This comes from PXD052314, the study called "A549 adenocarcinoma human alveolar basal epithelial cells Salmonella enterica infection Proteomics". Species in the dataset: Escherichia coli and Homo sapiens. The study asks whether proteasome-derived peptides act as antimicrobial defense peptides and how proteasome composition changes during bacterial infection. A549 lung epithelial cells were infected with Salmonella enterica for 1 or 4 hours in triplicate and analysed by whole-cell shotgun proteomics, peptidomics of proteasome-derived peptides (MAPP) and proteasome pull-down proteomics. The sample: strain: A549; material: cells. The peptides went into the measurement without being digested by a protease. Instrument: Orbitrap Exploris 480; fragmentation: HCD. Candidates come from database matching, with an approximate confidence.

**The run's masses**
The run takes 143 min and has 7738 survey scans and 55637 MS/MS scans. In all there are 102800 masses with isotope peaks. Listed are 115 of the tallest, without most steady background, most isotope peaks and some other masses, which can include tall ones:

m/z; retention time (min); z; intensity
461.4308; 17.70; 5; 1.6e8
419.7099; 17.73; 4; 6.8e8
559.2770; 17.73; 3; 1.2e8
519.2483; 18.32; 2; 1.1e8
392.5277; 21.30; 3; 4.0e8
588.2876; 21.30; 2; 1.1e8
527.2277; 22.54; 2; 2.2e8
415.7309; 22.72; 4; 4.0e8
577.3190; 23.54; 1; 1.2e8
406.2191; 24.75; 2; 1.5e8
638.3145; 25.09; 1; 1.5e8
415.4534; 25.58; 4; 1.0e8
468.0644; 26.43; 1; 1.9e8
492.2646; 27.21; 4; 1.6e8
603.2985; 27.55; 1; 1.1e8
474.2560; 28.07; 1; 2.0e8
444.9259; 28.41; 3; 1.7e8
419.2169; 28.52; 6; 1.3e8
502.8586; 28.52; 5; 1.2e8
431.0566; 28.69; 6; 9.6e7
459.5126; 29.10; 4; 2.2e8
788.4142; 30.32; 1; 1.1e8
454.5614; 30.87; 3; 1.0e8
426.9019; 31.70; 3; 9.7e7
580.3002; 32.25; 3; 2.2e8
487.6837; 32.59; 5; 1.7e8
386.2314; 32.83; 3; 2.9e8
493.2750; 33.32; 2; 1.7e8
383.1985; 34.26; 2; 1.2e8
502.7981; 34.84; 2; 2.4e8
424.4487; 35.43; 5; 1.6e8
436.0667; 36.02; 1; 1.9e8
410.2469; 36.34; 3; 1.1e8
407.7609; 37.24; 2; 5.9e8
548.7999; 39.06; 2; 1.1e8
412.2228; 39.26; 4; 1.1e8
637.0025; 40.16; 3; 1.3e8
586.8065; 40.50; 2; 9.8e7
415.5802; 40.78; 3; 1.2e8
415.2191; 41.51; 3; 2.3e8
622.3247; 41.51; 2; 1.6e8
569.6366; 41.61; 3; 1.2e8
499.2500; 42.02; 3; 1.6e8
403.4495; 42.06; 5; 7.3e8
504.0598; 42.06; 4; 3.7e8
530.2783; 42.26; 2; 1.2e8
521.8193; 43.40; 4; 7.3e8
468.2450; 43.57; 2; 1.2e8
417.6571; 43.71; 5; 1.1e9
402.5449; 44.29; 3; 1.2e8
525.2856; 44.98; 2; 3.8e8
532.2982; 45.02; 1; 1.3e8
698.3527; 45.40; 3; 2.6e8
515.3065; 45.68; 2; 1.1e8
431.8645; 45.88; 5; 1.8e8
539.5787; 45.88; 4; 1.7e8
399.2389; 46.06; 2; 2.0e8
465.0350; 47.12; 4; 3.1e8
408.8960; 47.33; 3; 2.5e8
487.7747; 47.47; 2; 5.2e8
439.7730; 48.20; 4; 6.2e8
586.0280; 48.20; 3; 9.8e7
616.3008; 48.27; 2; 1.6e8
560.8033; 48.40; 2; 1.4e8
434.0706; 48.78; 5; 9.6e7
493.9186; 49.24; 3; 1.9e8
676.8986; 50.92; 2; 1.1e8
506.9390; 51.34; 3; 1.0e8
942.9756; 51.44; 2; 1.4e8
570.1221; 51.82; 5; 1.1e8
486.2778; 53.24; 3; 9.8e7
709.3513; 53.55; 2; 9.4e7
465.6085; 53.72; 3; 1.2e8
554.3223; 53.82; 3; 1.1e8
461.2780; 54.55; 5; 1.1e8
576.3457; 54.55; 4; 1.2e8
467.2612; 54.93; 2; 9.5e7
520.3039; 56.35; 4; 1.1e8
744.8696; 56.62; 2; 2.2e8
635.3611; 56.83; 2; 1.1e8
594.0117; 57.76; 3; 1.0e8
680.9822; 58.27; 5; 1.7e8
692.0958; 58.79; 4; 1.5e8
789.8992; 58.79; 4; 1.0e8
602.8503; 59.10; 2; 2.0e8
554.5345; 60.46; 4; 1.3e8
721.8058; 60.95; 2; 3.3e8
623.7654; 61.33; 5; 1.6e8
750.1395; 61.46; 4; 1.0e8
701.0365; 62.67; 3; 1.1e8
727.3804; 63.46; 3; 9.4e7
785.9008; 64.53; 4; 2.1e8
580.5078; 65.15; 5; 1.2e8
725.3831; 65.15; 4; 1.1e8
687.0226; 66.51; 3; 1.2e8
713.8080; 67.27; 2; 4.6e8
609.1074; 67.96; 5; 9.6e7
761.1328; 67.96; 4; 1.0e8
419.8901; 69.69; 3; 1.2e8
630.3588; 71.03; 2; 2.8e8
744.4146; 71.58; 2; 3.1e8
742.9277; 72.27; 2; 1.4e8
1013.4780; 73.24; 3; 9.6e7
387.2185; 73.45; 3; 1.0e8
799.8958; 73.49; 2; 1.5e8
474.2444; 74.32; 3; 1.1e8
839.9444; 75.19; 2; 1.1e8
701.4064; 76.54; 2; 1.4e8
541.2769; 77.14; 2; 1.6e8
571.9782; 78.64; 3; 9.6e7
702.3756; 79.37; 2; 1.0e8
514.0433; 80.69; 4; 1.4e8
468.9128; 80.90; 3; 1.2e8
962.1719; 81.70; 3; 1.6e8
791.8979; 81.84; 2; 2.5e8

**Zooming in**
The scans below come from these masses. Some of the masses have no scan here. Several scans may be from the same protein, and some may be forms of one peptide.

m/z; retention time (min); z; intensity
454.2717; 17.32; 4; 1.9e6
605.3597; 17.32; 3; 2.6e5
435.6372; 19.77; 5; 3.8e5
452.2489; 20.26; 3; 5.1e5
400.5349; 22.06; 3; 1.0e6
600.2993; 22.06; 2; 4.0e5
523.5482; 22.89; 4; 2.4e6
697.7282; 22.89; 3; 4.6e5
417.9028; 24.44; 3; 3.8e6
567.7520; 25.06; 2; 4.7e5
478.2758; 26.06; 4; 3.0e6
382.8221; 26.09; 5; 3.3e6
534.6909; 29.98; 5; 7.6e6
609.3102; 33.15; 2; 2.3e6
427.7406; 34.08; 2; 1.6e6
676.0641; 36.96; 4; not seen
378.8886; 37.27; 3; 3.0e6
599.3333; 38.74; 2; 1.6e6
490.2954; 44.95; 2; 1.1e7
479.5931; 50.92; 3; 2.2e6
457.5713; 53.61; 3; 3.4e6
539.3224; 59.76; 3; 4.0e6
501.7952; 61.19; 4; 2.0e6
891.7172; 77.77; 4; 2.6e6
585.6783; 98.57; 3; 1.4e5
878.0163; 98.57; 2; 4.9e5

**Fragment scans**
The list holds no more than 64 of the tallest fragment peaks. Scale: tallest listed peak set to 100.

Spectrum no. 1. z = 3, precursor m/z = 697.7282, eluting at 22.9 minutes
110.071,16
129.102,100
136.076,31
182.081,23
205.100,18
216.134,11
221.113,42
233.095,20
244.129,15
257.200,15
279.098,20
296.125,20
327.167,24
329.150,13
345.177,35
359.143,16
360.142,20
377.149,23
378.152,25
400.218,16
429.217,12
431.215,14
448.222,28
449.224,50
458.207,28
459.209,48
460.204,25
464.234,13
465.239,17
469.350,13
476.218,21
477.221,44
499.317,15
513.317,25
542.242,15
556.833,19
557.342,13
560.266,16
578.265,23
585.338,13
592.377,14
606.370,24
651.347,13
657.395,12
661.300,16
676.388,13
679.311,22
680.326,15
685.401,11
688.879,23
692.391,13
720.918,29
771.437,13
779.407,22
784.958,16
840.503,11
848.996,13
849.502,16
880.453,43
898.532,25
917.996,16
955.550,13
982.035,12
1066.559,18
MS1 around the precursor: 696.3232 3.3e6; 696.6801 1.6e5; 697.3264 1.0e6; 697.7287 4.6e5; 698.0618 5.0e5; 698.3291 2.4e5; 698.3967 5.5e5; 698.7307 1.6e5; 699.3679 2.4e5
Fragment assignments:
y(1) +Y 182.081
y(2) +N 296.125
y(5) +KQV 651.347
y(7) +GA 779.407
y(8) +T 880.453
y(10) +SV 1066.559
y(17)++ 917.996
y(18)++ +K 982.035
b(2) +KK 257.200
b(2)++ 129.102
b(4) +LV 469.350
b(9)++ 513.317
b(10)++ +S 556.833
b(11)++ +V 606.370
b(13)++ +TG 685.401
b(14)++ +A 720.918
b(16)++ +KQ 848.996
b(17)++ +V 898.532
b(18)++ +N 955.550
y(2)-NH3 279.098
b(13)-H2O++ 676.388
internal SVTG 345.177
imm(H) 110.071
imm(Y) 136.076
b(16)++ isotope 849.502
Sequence: KKLVKGHAYSVTGAKQVNY (confident)
From: Calpain-1 catalytic subunit (CAPN1, P07384)

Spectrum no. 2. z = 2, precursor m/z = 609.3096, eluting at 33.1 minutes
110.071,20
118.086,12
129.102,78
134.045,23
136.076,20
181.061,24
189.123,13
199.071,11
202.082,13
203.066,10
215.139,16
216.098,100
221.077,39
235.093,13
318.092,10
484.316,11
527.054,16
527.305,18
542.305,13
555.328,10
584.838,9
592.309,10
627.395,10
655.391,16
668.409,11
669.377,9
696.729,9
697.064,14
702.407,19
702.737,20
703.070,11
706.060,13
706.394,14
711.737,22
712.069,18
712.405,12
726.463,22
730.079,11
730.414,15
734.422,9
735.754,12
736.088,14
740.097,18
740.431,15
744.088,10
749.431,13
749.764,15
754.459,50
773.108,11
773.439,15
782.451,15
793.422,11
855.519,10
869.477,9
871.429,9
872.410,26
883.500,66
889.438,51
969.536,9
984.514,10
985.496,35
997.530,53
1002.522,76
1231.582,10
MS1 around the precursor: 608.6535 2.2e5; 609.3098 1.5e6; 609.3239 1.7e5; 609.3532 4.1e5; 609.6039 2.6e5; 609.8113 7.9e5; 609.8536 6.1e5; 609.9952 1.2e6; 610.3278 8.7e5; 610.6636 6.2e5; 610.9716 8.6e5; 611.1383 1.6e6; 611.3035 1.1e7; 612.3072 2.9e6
Fragment assignments:
y(1) +D 134.045
y(2) +S 221.077
y(8) 889.438
y(9) +I 1002.522
b(2) +SQ 216.098
b(5) +IGR 542.305
b(6) +I 655.391
b(7) +V 754.459
b(8) +E 883.500
y(2)-H2O 203.066
y(3)-NH3 318.092
y(8)-H2O 871.429
y(8)-NH3 872.410
y(9)-H2O 984.514
y(9)-NH3 985.496
b(2)-NH3 199.071
a(6) 627.395
a(7) 726.463
internal NS 202.082
Sequence: SQIGRIVENSD (confident)
From: 26S proteasome non-ATPase regulatory subunit 5 (PSMD5, Q16401)

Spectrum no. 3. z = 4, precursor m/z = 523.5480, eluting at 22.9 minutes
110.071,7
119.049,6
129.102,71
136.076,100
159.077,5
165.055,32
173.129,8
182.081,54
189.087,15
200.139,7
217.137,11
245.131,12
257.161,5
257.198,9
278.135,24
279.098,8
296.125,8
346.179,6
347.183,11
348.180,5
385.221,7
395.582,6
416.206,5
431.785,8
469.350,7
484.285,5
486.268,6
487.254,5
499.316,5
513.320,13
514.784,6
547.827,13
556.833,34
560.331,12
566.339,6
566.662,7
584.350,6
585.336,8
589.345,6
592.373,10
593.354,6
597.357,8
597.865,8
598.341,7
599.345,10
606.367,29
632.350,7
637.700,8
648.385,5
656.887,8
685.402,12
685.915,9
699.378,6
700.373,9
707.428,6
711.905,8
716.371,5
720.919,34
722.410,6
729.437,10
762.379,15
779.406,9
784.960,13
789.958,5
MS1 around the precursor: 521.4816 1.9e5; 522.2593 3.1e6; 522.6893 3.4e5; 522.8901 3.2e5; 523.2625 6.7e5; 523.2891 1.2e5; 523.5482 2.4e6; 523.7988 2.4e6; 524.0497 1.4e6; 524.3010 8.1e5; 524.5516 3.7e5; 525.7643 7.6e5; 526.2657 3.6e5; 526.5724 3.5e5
The same neutral mass as scan 1, at another charge and at about the same time. The peaks in common include that scan's b(9)++, b(10)++, b(11)++, b(13)++, b(14)++, y(1), y(2) and y(7).
Fragment assignments:
y(1) +Y 182.081
y(2) +N 296.125
y(7) 779.406
b(2) +KK 257.198
b(2)++ 129.102
b(4) +LV 469.350
b(8)++ 431.785
b(9)++ +Y 513.320
b(10)++ +S 556.833
b(11)++ +V 606.367
b(12)++ +T 656.887
b(13)++ +G 685.402
b(14)++ +A 720.919
b(16)+++ +KQ 566.339
y(2)-NH3 279.098
y(7)-NH3 762.379
b(10)-H2O++ 547.827
b(11)-H2O++ 597.357
internal TG 159.077
internal AK 200.139
internal KQ 257.161
internal GAKQ 385.221
imm(H) 110.071
imm(Y) 136.076
Sequence: KKLVKGHAYSVTGAKQVNY (confident)
From: Calpain-1 catalytic subunit (CAPN1, P07384)

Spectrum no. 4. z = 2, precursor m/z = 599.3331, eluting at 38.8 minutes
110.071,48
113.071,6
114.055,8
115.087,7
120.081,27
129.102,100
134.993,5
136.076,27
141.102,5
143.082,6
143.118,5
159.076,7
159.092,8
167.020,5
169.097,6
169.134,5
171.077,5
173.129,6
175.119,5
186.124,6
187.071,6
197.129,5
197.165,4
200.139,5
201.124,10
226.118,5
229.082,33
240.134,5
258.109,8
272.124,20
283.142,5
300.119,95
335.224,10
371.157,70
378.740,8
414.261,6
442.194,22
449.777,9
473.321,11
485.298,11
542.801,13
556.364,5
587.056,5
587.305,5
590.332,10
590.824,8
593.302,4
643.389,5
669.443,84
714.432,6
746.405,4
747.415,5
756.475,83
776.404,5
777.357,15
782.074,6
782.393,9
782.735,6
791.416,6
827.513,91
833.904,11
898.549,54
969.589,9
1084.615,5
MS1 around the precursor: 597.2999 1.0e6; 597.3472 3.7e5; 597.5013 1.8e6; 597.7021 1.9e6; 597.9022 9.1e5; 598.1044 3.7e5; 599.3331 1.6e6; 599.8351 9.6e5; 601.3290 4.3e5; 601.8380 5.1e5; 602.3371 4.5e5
Fragment assignments:
y(4) 473.321
y(6) +PV 669.443
y(6)++ 335.224
y(7) +S 756.475
y(7)++ 378.740
y(8) +A 827.513
y(8)++ 414.261
y(9) +A 898.549
y(9)++ 449.777
y(10) +A 969.589
y(10)++ 485.298
y(11) +D 1084.615
b(1) +[Acetyl]-A 114.055
b(2) +D 229.082
b(3) +A 300.119
b(4) +A 371.157
b(5) +A 442.194
a(3) 272.124
precursor-H2O++ 590.332
precursor-NH3++ 590.824
internal AA-CO 115.087
internal AA 143.082
internal AS 159.076
internal PV-CO 169.134
internal GK 186.124
internal DA 187.071
internal PV 197.129
internal DAA 258.109
Sequence: [Acetyl]-ADAAASPVGKRL (confident)
From: Lysine-specific demethylase 3B (KDM3B, Q7LBC6)

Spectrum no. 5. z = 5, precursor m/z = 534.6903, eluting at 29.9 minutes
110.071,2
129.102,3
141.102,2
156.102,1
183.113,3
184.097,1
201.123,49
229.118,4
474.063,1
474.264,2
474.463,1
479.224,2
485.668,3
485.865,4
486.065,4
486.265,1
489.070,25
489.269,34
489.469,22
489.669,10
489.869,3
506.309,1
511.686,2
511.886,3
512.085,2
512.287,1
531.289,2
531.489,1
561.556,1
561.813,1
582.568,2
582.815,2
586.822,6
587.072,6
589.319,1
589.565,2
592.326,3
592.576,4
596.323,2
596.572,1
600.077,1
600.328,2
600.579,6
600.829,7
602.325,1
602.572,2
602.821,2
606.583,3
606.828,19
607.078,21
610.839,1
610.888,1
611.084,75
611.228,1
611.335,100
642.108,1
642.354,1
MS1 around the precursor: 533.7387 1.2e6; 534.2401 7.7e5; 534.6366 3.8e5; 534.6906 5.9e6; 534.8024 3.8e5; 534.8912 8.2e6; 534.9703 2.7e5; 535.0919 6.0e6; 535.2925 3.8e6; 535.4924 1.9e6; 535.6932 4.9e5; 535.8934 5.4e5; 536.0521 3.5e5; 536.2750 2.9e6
Fragment assignments: no assignments
Sequence: no peptide assigned

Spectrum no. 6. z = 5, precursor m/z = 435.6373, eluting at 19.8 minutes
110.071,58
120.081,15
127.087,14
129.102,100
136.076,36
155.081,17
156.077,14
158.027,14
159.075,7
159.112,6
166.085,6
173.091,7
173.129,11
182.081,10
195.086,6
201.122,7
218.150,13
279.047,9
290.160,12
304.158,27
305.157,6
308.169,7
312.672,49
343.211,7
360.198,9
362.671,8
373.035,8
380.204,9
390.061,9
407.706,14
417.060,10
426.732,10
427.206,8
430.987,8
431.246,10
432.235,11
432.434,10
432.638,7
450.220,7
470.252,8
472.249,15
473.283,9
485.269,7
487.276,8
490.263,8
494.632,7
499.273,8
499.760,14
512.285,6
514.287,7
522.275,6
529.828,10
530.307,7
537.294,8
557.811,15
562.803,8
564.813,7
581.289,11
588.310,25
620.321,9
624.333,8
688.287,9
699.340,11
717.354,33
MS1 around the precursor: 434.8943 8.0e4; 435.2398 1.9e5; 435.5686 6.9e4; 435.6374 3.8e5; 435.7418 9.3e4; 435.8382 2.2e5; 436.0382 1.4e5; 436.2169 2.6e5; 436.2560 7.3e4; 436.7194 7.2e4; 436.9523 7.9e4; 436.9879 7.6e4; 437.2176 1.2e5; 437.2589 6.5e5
Fragment assignments:
y(2) +KA 218.150
y(3)++ +V 159.112
b(3) +RSV 343.211
b(4) +E 472.249
b(5)++ +H 305.157
b(6)++ +D 362.671
b(10)+++ 380.204
y(2)-NH3 201.122
precursor-NH3^5 432.235
imm(H) 110.071
imm(Y) 136.076
precursor-NH3^5 isotope 432.434
precursor-NH3^5 2nd isotope 432.638
Sequence: RSVEHDKASKDAKYELVKA (fairly confident)
From: 26S proteasome non-ATPase regulatory subunit 5 (PSMD5, Q16401)

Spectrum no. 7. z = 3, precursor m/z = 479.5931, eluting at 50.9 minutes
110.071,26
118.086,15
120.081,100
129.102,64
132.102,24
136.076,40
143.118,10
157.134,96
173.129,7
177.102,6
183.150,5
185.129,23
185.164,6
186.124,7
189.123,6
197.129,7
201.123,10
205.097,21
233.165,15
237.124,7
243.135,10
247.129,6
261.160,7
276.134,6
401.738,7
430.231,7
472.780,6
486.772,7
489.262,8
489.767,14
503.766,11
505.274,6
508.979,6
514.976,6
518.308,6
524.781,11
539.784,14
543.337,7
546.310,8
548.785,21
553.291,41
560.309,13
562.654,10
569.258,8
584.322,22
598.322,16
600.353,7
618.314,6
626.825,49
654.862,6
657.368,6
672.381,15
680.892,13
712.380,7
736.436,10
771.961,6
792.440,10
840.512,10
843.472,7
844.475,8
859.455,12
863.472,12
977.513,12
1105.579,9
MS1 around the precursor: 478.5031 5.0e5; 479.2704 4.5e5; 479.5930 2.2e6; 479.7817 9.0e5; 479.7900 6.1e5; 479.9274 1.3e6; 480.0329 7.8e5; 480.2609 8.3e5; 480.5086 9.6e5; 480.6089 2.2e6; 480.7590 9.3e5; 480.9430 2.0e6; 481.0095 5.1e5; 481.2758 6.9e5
Fragment assignments:
y(2) +LD 247.129
y(6) 792.440
y(7) +A 863.472
y(8) +N 977.513
y(8)++ 489.262
y(9)++ +A 524.781
y(10) +G 1105.579
y(10)++ 553.291
y(11)++ +F 626.825
b(2) +AL 185.129
y(11)-NH3++ 618.314
a(2) 157.134
internal FGA 276.134
imm(F) 120.081
Sequence: ALFGANANRKFLD (confident)
From: V-type proton ATPase subunit E 1 (ATP6V1E1, P36543)

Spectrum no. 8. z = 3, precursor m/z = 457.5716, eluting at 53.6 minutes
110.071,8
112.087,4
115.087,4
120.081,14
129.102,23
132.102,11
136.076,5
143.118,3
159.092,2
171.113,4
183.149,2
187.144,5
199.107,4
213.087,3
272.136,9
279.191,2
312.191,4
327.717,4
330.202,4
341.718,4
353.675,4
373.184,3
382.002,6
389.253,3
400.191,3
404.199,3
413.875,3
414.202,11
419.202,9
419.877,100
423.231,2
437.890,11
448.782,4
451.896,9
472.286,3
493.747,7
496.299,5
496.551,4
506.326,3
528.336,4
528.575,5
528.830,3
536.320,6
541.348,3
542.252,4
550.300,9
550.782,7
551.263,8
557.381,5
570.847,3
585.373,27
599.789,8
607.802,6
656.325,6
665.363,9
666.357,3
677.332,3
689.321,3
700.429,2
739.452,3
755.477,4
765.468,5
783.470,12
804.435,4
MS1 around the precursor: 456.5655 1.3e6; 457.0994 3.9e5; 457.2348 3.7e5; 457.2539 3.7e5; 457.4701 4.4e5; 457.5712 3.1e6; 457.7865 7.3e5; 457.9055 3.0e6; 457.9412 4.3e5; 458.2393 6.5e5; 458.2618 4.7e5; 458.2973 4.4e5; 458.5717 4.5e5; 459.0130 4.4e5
Fragment assignments:
y(1) +L 132.102
y(3) +TR 389.253
y(4) +F 536.320
y(5) +E 665.363
y(8)++ +FMR 550.300
y(9)++ +D 607.802
b(2) +RD 272.136
b(3) +F 419.202
b(5)++ +MR 353.675
b(8)++ +EFT 542.252
y(6)-NH3 804.435
b(5)-NH3 689.321
precursor-NH3+++ 451.896
imm(R-NH3) 112.087
imm(F) 120.081
Sequence: RDFMREFTRL (confident)
From: Calpain-1 catalytic subunit (CAPN1, P07384)

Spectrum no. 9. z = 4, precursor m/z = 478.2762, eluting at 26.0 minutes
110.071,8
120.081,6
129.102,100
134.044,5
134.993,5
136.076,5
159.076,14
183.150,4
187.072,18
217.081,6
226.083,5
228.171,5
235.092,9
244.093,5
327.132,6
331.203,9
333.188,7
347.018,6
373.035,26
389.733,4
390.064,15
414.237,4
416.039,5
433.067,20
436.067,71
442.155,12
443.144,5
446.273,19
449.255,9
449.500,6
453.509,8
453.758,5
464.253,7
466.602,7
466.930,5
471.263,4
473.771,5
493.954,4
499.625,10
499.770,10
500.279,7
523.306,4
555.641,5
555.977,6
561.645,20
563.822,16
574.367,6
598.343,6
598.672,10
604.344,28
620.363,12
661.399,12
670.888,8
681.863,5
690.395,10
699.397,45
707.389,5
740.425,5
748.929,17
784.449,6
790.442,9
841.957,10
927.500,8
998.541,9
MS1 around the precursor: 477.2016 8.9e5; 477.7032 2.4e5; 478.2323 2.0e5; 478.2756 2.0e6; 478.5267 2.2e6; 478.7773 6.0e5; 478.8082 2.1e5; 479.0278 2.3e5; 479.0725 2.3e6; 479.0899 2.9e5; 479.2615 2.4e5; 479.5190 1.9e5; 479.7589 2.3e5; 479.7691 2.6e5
Fragment assignments:
y(3) +ARS 333.188
y(4) +L 446.273
y(5) +K 574.367
y(6) +S 661.399
y(6)++ 331.203
y(7) +E 790.442
y(8) +H 927.500
y(8)++ 464.253
y(9) +A 998.541
y(9)++ 499.770
y(10)++ +K 563.822
y(11)++ +L 620.363
y(12)++ +T 670.888
y(13)++ +G 699.397
y(13)+++ 466.602
y(14)++ +V 748.929
y(14)+++ 499.625
y(15)+++ +A 523.306
y(16)++ +D 841.957
y(16)+++ 561.645
y(17)+++ +K 604.344
y(17)++++ 453.509
b(2) +VK 228.171
b(4) +DA 414.237
b(8) 784.449
y(13)-H2O++ 690.395
y(14)-NH3++ 740.425
precursor-H2O++++ 473.771
internal GT 159.076
internal DA 187.072
internal ES 217.081
imm(H) 110.071
y(17)++++ isotope 453.758
Sequence: VKDAVGTLKAHESKLARS (confident)
From: Lysine-specific demethylase 3B (KDM3B, Q7LBC6)

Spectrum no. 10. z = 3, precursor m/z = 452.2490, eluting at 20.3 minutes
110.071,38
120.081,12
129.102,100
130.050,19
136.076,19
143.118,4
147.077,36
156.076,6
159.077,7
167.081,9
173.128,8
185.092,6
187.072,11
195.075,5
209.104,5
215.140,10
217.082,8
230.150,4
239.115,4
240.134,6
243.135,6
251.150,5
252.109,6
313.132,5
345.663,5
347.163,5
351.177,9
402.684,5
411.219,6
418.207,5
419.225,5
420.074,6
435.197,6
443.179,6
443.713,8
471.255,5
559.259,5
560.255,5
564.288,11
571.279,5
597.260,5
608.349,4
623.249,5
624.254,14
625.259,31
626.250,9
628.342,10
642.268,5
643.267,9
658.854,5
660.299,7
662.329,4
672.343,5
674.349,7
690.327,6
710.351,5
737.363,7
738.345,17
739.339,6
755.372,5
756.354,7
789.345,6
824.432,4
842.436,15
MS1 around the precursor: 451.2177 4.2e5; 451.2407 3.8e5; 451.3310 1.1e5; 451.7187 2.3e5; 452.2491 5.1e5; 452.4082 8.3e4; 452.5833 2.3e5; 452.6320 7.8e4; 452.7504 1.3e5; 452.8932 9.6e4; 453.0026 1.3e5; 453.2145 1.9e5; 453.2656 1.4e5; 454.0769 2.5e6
Relative to scan 9, the neutral mass is about 555.35 Da lighter. Shifted by that mass, divided by the ion's charge: that scan's y(14)++ to 471.255 (y(9)++ here), y(16)++ to 564.288 (y(11)++ here), y(17)+++ to 419.225 (y(12)+++ here).
Fragment assignments:
y(5) 571.279
y(8) +GTL 842.436
y(9)++ +V 471.255
y(11)++ +DA 564.288
y(12)+++ +K 419.225
y(2)-H2O 217.082
y(8)-H2O 824.432
imm(H) 110.071
Sequence: VKDAVGTLKAHES (fairly confident)
From: Lysine-specific demethylase 3B (KDM3B, Q7LBC6)

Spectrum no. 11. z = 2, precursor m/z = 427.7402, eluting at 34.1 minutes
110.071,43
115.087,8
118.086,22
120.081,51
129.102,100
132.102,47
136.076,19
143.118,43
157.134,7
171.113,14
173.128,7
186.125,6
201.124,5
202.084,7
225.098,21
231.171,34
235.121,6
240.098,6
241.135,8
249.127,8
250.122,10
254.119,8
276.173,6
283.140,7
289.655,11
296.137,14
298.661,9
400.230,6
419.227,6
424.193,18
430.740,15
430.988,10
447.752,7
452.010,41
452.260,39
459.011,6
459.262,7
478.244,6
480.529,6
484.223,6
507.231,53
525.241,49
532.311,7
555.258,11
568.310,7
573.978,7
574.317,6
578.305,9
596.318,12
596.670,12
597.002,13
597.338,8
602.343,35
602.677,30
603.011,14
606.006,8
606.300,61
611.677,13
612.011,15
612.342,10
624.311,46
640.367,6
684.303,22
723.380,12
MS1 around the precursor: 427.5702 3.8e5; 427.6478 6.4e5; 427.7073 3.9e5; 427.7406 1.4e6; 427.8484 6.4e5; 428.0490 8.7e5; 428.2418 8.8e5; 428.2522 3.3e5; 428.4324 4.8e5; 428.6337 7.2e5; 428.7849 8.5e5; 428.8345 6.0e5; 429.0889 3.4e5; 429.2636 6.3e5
Fragment assignments:
y(1) +L 132.102
y(2) +V 231.171
b(2) +SH 225.098
b(3) +A 296.137
b(4) +Q 424.193
b(5) +T 525.241
b(6) +V 624.311
b(7) +V 723.380
b(5)-H2O 507.231
b(5)-H2O++ 254.119
b(6)-H2O 606.300
a(6) 596.318
precursor-NH3++ 419.227
imm(H) 110.071
Sequence: SHAQTVVL (fairly confident)
From: Small ribosomal subunit protein eS27 (RPS27, P42677) (or a close relative)

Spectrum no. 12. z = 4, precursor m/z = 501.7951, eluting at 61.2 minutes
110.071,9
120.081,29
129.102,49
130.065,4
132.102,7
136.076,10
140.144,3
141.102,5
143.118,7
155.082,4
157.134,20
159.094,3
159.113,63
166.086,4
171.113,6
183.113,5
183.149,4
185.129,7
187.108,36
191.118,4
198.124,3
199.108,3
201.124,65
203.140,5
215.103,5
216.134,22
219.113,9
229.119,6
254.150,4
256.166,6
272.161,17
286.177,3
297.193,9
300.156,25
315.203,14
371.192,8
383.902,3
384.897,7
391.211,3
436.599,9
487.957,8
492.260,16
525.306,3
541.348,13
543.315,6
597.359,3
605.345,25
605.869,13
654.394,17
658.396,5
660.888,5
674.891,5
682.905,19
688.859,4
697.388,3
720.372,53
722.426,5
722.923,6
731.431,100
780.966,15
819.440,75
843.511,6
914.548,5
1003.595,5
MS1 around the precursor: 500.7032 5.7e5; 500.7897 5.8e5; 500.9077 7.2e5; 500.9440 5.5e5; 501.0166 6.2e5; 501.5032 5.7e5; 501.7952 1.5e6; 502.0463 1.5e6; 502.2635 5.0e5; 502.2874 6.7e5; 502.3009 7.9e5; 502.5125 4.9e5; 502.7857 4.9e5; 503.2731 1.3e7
Fragment assignments:
y(1) +L 132.102
y(10)++ 541.348
y(11)++ +E 605.869
y(12)++ +P 654.394
y(12)+++ 436.599
y(13)++ +G 682.905
y(14)++ +P 731.431
y(14)+++ 487.957
y(15)++ +V 780.966
b(2) +DL 229.119
b(5) +SKV 543.315
b(5)++ 272.161
b(7) +PG 697.388
y(11)-NH3++ 597.359
y(14)-H2O++ 722.426
y(14)-NH3++ 722.923
b(5)-H2O 525.306
a(2) 201.124
internal VPG 254.150
internal ALT 286.177
internal SKV-H2O 297.193
internal SKV 315.203
Sequence: DLSKVPGPEAAPRLRALTL (fairly confident)
From: Protein PAXX (PAXX, Q9BUH6)

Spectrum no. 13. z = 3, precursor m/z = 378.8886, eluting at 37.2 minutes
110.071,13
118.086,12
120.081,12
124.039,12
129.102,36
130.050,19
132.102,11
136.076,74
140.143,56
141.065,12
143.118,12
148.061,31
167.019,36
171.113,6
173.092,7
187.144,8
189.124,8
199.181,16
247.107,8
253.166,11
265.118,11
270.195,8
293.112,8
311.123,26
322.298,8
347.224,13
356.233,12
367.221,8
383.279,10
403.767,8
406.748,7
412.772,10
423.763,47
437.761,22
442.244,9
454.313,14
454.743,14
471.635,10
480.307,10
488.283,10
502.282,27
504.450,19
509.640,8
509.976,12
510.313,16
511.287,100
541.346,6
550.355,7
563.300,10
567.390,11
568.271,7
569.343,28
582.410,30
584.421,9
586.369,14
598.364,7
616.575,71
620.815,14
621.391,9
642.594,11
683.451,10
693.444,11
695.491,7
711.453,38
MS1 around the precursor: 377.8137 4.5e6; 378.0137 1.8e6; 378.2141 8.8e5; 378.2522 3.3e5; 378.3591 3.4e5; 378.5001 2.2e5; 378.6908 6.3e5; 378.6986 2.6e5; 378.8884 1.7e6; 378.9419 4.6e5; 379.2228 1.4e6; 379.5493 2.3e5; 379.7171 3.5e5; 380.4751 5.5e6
Fragment assignments:
y(1) +E 148.061
y(2) +Y 311.123
y(4) +KE 568.271
y(7)++ +RLA 454.743
y(8)++ +L 511.287
b(3) +LLR 383.279
b(5) +LA 567.390
b(6) +K 695.491
b(7)++ +E 412.772
y(1)-H2O 130.050
y(2)-H2O 293.112
y(8)-H2O++ 502.282
b(7)-H2O++ 403.767
a(2) 199.181
internal LRLA 454.313
imm(Y) 136.076
Sequence: LLRLAKEYE (fairly confident)

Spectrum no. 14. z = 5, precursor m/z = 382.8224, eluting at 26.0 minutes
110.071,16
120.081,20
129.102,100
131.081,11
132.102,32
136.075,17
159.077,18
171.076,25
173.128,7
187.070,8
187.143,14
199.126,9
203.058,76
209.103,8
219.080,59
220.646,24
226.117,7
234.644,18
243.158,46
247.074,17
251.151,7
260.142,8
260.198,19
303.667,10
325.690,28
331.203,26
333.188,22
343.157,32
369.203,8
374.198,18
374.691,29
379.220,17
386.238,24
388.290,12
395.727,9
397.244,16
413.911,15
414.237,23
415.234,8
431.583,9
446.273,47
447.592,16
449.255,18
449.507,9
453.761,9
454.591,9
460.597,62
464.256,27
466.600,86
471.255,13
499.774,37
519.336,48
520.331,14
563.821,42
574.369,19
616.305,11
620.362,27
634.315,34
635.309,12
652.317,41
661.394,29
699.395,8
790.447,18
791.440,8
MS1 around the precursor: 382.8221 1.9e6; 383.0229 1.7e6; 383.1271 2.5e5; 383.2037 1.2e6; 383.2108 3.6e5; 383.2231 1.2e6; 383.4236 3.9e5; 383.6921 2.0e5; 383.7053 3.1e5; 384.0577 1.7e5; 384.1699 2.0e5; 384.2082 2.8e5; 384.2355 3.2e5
The same neutral mass as scan 9, at another charge and at about the same time. Recurring here: that scan's y(6)++, y(7), y(8)++, y(9)++, y(10)++, y(11)++, y(13)++ and y(13)+++.
Fragment assignments:
y(3) +ARS 333.188
y(4) +L 446.273
y(5) +K 574.369
y(6) +S 661.394
y(6)++ 331.203
y(7) +E 790.447
y(7)++ 395.727
y(8)++ +H 464.256
y(9)++ +A 499.774
y(10)++ +K 563.821
y(11)++ +L 620.362
y(11)+++ 413.911
y(12)+++ +T 447.592
y(13)++ +G 699.395
y(13)+++ 466.600
b(4) 414.237
a(4) 386.238
precursor-H2O^5 379.220
imm(H) 110.071
Sequence: VKDAVGTLKAHESKLARS (confident)
From: Lysine-specific demethylase 3B (KDM3B, Q7LBC6)

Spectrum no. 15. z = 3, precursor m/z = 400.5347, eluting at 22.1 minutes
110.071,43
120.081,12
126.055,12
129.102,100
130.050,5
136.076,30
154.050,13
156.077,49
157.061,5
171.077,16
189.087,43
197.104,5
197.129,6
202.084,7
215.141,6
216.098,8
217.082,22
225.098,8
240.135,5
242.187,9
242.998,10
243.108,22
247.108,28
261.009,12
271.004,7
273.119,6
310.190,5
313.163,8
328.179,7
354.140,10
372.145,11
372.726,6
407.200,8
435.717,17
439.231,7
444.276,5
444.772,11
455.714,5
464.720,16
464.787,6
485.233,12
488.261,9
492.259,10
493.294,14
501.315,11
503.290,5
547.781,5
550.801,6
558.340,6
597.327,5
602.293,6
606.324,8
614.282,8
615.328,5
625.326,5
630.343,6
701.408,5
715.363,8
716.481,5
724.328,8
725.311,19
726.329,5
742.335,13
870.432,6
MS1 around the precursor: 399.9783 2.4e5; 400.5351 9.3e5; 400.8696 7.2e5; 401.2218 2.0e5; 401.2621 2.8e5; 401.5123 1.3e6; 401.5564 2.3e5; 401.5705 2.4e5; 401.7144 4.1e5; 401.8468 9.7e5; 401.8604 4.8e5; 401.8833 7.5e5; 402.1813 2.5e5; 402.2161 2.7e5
Fragment assignments:
y(1) +H 156.077
y(2) +S 243.108
y(4) +IE 485.233
y(5) +E 614.282
y(6) +Q 742.335
y(7) +K 870.432
y(7)++ 435.717
y(8)++ +I 492.259
b(2) +SE 217.082
b(6) 715.363
y(2)-H2O 225.098
y(3)-H2O 354.140
y(6)-H2O 724.328
y(6)-NH3 725.311
y(9)-H2O++ 547.781
a(2) 189.087
imm(H) 110.071
Sequence: SEIKQEIESH (confident)
From: N-lysine methyltransferase SMYD2 (SMYD2, Q9NRG4)

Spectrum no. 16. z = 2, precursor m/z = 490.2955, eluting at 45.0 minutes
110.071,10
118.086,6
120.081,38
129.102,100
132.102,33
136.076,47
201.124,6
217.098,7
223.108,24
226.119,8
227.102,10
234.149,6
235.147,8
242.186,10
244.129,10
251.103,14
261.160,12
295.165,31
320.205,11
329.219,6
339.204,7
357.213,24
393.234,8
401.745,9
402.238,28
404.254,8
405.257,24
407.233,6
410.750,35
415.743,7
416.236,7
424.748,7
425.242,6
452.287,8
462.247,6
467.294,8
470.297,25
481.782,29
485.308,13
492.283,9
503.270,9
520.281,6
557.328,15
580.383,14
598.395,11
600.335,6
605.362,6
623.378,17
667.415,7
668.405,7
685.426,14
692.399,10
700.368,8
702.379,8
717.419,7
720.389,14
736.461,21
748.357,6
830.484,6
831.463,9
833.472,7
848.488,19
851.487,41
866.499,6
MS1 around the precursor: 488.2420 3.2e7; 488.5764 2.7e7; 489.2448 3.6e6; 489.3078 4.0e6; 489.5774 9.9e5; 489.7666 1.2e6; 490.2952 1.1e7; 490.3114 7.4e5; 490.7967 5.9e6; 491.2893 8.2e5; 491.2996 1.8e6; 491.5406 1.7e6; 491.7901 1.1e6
Fragment assignments: no assignments
Sequence: no confident match

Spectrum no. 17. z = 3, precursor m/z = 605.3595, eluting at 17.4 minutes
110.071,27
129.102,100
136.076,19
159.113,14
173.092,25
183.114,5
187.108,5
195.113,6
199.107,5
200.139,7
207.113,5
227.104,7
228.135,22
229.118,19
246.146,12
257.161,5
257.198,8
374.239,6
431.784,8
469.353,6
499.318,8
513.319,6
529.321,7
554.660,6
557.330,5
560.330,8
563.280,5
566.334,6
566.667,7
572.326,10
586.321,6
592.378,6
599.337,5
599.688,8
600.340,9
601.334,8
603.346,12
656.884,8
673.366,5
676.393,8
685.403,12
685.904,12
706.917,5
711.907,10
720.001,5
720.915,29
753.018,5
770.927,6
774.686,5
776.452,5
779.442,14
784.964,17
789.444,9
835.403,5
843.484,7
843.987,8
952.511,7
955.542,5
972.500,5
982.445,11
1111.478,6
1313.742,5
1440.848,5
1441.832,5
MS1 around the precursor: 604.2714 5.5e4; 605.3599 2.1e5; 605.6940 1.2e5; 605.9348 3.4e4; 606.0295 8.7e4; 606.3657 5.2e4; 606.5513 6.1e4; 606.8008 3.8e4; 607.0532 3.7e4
Against scan 1, this peptide measures about 277.11 Da lighter. The peaks in common include scan 1's b(2), b(2)++, b(4), b(9)++, b(13)++ and b(14)++. Moved by the same mass, divided by the ion's charge: scan 1's y(5) to 374.239 (y(3) here), y(8) to 603.346 (y(6) here), y(10) to 789.444 (y(8) here), y(17)++ to 779.442 (y(15)++ here), y(18)++ to 843.484 (y(16)++ here).
Fragment assignments:
y(2) +QV 246.146
y(3) +K 374.239
y(6) +TGA 603.346
y(8) +SV 789.444
y(9) +Y 952.511
y(13)++ 673.366
y(15)++ +LV 779.442
y(16)++ +K 843.484
b(2) +KK 257.198
b(2)++ 129.102
b(4) +LV 469.353
b(8)++ 431.784
b(9)++ +Y 513.319
b(12)++ +SVT 656.884
b(13)++ +G 685.403
b(14) +A 1440.848
b(14)++ 720.915
b(15)++ +K 784.964
y(2)-H2O 228.135
y(2)-NH3 229.118
y(6)-NH3 586.321
y(15)-NH3++ 770.927
b(13)-H2O++ 676.393
b(14)-H2O++ 711.907
b(15)-NH3++ 776.452
precursor-NH3+++ 599.688
internal SV-CO 159.113
internal SV 187.108
internal AK 200.139
internal KQ 257.161
imm(H) 110.071
imm(Y) 136.076
b(13)++ isotope 685.904
y(16)++ isotope 843.987
Sequence: KKLVKGHAYSVTGAKQV (confident)
From: Calpain-1 catalytic subunit (CAPN1, P07384)

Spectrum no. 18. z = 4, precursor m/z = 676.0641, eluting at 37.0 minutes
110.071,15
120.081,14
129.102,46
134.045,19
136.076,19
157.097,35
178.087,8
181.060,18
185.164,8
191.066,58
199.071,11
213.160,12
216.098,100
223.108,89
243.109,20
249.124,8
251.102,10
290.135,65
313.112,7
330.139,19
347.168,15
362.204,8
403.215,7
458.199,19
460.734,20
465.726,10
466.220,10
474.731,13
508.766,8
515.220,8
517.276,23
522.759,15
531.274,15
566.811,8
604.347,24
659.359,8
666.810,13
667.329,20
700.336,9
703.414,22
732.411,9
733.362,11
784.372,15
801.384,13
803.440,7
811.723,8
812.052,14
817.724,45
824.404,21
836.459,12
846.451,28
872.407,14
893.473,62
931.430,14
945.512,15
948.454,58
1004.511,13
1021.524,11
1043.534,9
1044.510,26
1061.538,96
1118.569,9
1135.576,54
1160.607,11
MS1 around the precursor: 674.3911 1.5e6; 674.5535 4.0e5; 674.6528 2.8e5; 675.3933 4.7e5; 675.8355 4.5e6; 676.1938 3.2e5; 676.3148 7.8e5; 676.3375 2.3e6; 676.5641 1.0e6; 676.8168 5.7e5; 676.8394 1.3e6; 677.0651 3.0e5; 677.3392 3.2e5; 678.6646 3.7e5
Fragment assignments: no assignments
Sequence: unassigned
Some peaks fit a peptide that may have been co-isolated: SQNQGGKTFIVGD, charge 2, m/z 675.84; its peaks: y(1) 134.045, y(2) 191.066, b(2) 216.098, y(3) 290.135, b(3) 330.139, y(4) 403.215, b(4) 458.199, b(5) 515.220, b(7) 700.336, b(8) 801.384, y(9) 893.473, b(9) 948.454, b(10) 1061.538, y(11) 1135.576, b(11) 1160.607

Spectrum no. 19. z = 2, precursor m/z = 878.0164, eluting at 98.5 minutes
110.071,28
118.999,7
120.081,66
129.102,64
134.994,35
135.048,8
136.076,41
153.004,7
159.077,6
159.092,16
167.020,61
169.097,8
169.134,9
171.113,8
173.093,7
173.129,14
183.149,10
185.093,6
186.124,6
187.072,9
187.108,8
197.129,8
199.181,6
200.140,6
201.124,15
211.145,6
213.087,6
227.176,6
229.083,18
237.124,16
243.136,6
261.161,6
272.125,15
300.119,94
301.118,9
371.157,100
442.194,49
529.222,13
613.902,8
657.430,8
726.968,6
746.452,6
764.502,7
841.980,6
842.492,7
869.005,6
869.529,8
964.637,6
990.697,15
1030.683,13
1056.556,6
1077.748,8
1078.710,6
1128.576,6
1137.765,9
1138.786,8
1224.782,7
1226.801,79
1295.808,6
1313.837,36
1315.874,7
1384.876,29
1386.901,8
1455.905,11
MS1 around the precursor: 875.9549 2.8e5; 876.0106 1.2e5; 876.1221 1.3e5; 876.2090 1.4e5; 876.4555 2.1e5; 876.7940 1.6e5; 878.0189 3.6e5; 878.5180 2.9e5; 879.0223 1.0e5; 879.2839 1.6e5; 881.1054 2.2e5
Relative to scan 4, this peptide measures about 557.37 Da heavier. Recurring here: scan 4's b(2), b(3), b(4) and b(5). Moved by the same mass, divided by the ion's charge: that scan's y(4) to 1030.683 (y(9) here), y(6) to 1226.801 (y(11) here), y(6)++ to 613.902 (y(11)++ here), y(7) to 1313.837 (y(12) here), y(8) to 1384.876 (y(13) here).
Fragment assignments:
y(2) +FA 237.124
y(9) 1030.683
y(11) +PV 1226.801
y(11)++ 613.902
y(12) +S 1313.837
y(13) +A 1384.876
y(14) +A 1455.905
b(2) +[Acetyl]-AD 229.083
b(3) +A 300.119
b(4) +A 371.157
b(5) +A 442.194
b(6) +S 529.222
y(12)-H2O 1295.808
a(3) 272.125
precursor-H2O++ 869.005
internal AS 159.077
internal PV-CO 169.134
internal SP 185.093
internal GK 186.124
internal DA 187.072
internal PV 197.129
internal LL-CO 199.181
internal LL 227.176
internal LF 261.161
imm(F) 120.081
Sequence: [Acetyl]-ADAAASPVGKRLLLLFA (fairly confident)
From: Lysine-specific demethylase 3B (KDM3B, Q7LBC6)

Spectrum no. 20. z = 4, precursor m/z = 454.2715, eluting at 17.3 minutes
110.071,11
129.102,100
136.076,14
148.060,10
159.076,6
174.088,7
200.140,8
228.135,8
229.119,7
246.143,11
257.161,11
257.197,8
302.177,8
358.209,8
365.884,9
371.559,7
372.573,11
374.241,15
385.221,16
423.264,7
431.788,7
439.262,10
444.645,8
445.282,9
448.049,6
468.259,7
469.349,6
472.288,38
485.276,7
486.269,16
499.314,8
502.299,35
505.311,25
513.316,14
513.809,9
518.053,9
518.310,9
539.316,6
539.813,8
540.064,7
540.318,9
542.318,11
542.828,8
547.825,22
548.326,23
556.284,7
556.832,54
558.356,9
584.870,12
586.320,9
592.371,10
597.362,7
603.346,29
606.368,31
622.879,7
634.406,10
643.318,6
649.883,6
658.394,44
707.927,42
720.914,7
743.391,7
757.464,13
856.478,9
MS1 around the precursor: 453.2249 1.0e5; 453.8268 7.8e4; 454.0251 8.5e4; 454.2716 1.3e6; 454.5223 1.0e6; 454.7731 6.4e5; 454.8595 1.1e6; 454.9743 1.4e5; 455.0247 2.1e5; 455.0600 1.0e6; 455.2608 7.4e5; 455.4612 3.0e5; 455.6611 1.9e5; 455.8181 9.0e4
The same neutral mass as scan 17, in a different charge state and at about the same time. Shared peaks include that scan's b(2)++, b(4), b(8)++, b(9)++, b(14)++, y(2), y(3) and y(6).
Fragment assignments:
y(2) +QV 246.143
y(3) +K 374.241
y(4) +A 445.282
y(5) +G 502.299
y(6) +T 603.346
y(6)++ 302.177
b(2) +KK 257.197
b(2)++ 129.102
b(4) +LV 469.349
b(8)++ 431.788
b(9)++ +Y 513.316
b(10)++ +S 556.832
b(10)+++ 371.559
b(11)++ +V 606.368
b(14)++ +TGA 720.914
y(2)-H2O 228.135
y(2)-NH3 229.119
y(5)-NH3 485.276
y(6)-NH3 586.320
b(10)-H2O++ 547.825
b(10)-NH3++ 548.326
b(11)-H2O++ 597.362
internal TG 159.076
internal AK 200.140
internal KQ 257.161
internal TGAK 358.209
internal GAKQ 385.221
imm(H) 110.071
imm(Y) 136.076
Sequence: KKLVKGHAYSVTGAKQV (confident)
From: Calpain-1 catalytic subunit (CAPN1, P07384)

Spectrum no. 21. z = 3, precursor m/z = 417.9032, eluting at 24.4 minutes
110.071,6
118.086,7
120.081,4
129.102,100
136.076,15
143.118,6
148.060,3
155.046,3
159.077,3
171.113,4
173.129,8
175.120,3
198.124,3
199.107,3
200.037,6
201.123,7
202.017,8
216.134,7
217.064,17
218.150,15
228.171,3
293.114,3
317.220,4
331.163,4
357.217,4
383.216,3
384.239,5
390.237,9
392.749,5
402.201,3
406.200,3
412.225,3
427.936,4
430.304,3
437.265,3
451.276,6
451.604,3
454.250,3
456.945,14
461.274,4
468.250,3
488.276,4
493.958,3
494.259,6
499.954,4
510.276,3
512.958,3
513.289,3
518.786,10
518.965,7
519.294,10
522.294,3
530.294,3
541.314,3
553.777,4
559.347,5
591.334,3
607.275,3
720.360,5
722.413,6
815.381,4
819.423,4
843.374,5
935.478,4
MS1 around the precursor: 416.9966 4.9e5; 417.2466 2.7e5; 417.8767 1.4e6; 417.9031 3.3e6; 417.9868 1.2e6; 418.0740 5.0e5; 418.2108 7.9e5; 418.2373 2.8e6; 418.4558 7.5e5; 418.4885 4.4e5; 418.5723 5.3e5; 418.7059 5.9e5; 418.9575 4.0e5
Fragment assignments:
y(2) +KA 218.150
y(3) +V 317.220
y(4) +L 430.304
y(5) +E 559.347
y(6) +Y 722.413
y(8)++ +AK 461.274
y(9)++ +D 518.786
b(2) +SK 216.134
b(3) +D 331.163
b(4) +A 402.201
b(5) +K 530.294
b(8) +YEL 935.478
b(8)++ 468.250
y(2)-NH3 201.123
y(9)-NH3++ 510.276
b(2)-H2O 198.124
b(2)-NH3 199.107
precursor-NH3+++ 412.225
internal YEL 406.200
imm(Y) 136.076
Sequence: SKDAKYELVKA (confident)
From: 26S proteasome non-ATPase regulatory subunit 5 (PSMD5, Q16401)

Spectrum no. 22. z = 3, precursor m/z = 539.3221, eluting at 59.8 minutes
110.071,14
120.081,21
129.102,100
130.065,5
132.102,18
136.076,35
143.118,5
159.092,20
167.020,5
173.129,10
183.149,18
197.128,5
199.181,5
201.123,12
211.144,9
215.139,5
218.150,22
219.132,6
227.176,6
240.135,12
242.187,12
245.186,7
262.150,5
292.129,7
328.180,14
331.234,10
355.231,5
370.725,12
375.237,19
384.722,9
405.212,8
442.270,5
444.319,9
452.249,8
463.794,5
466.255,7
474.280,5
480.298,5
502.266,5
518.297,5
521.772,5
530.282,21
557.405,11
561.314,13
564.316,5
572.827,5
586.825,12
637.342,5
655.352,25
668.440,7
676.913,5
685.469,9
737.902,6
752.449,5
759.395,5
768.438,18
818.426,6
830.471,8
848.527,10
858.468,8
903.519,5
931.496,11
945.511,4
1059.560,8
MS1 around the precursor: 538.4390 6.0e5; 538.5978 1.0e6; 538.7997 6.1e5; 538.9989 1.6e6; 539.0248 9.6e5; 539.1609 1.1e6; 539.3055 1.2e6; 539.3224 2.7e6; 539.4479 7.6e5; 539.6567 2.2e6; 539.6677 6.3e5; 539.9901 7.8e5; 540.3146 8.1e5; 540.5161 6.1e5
Fragment assignments:
y(2) +KA 218.150
y(3) +L 331.234
y(4) +I 444.319
y(5) +I 557.405
y(7) +YQ 848.527
b(6) 655.352
b(6)++ 328.180
b(7) +L 768.438
b(7)++ 384.722
b(8) +Y 931.496
b(8)++ 466.255
b(9) +Q 1059.560
b(9)++ 530.282
b(10)++ +I 586.825
y(2)-NH3 201.123
y(6)-NH3 668.440
b(5)-NH3++ 262.150
b(6)-H2O 637.342
b(9)-NH3++ 521.772
internal LYQ 405.212
internal LYQI 518.297
imm(Y) 136.076
Sequence: RKAPSDLYQIILKA (confident)
From: Calpain-1 catalytic subunit (CAPN1, P07384)

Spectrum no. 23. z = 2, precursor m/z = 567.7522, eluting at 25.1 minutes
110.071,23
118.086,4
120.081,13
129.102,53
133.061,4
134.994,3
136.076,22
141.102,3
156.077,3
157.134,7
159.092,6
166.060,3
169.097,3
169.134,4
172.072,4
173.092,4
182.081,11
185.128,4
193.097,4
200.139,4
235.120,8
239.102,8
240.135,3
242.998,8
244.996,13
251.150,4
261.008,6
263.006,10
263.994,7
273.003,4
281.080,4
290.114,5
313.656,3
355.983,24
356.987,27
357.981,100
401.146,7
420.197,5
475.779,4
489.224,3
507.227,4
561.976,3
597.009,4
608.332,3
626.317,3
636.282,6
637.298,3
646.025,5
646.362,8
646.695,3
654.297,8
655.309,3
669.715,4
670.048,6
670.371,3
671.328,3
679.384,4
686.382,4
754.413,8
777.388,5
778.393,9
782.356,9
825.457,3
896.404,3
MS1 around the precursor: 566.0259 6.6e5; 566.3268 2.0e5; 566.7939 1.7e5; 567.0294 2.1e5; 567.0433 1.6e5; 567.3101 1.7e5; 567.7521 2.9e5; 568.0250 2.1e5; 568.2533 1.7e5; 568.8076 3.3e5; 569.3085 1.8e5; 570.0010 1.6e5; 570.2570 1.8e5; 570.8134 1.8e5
Fragment assignments:
y(1) +Y 182.081
y(2) +G 239.102
b(2) +PH 235.120
b(4) +GQ 420.197
b(5) +S 507.227
b(6) +F 654.297
b(7) +Q 782.356
b(8) +N 896.404
b(5)-H2O 489.224
b(6)-H2O 636.282
imm(H) 110.071
imm(F) 120.081
imm(Y) 136.076
Sequence: PHGQSFQNGY (confident)
From: Calpain-1 catalytic subunit (CAPN1, P07384)

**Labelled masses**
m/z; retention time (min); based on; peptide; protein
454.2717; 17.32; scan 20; KKLVKGHAYSVTGAKQV; CAPN1
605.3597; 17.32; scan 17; KKLVKGHAYSVTGAKQV; CAPN1
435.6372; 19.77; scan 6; RSVEHDKASKDAKYELVKA; PSMD5
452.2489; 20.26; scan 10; VKDAVGTLKAHES; KDM3B
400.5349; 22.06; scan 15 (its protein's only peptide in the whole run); SEIKQEIESH; SMYD2 (rests on one peptide)
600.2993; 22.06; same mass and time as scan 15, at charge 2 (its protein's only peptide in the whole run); SEIKQEIESH; SMYD2 (rests on one peptide)
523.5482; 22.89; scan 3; KKLVKGHAYSVTGAKQVNY; CAPN1
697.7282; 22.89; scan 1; KKLVKGHAYSVTGAKQVNY; CAPN1
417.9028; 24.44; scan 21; SKDAKYELVKA; PSMD5
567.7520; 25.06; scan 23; PHGQSFQNGY; CAPN1
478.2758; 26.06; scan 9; VKDAVGTLKAHESKLARS; KDM3B
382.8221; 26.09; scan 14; VKDAVGTLKAHESKLARS; KDM3B
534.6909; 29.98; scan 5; unassigned; -
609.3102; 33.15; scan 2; SQIGRIVENSD; PSMD5
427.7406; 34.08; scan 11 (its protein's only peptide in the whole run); SHAQTVVL; RPS27 (or a close relative) (rests on one peptide)
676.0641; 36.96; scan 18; unassigned; -
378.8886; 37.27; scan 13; LLRLAKEYE; -
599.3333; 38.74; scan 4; [Acetyl]-ADAAASPVGKRL; KDM3B
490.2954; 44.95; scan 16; unassigned; -
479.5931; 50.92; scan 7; ALFGANANRKFLD; ATP6V1E1
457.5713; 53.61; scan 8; RDFMREFTRL; CAPN1
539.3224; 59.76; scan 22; RKAPSDLYQIILKA; CAPN1
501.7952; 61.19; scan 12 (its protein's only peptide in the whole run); DLSKVPGPEAAPRLRALTL; PAXX (rests on one peptide)
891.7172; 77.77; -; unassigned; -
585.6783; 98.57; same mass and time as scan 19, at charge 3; [Acetyl]-ADAAASPVGKRLLLLFA; KDM3B
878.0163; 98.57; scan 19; [Acetyl]-ADAAASPVGKRLLLLFA; KDM3B

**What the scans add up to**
- Scans 1, 3, 8, 17, 20, 22 and 23: 5 peptides of Calpain-1 catalytic subunit (CAPN1, P07384). These scans cover residues 136-145, 228-241, 266-284 and 339-348 of its 714 residues.
- Scans 2, 6 and 21: 3 peptides of 26S proteasome non-ATPase regulatory subunit 5 (PSMD5, Q16401). These scans cover residues 105-115 and 444-462 of its 504 residues.
- Scans 4, 9, 10, 14 and 19: 4 peptides of Lysine-specific demethylase 3B (KDM3B, Q7LBC6). These scans cover residues 2-18 and 1744-1761 of its 1761 residues.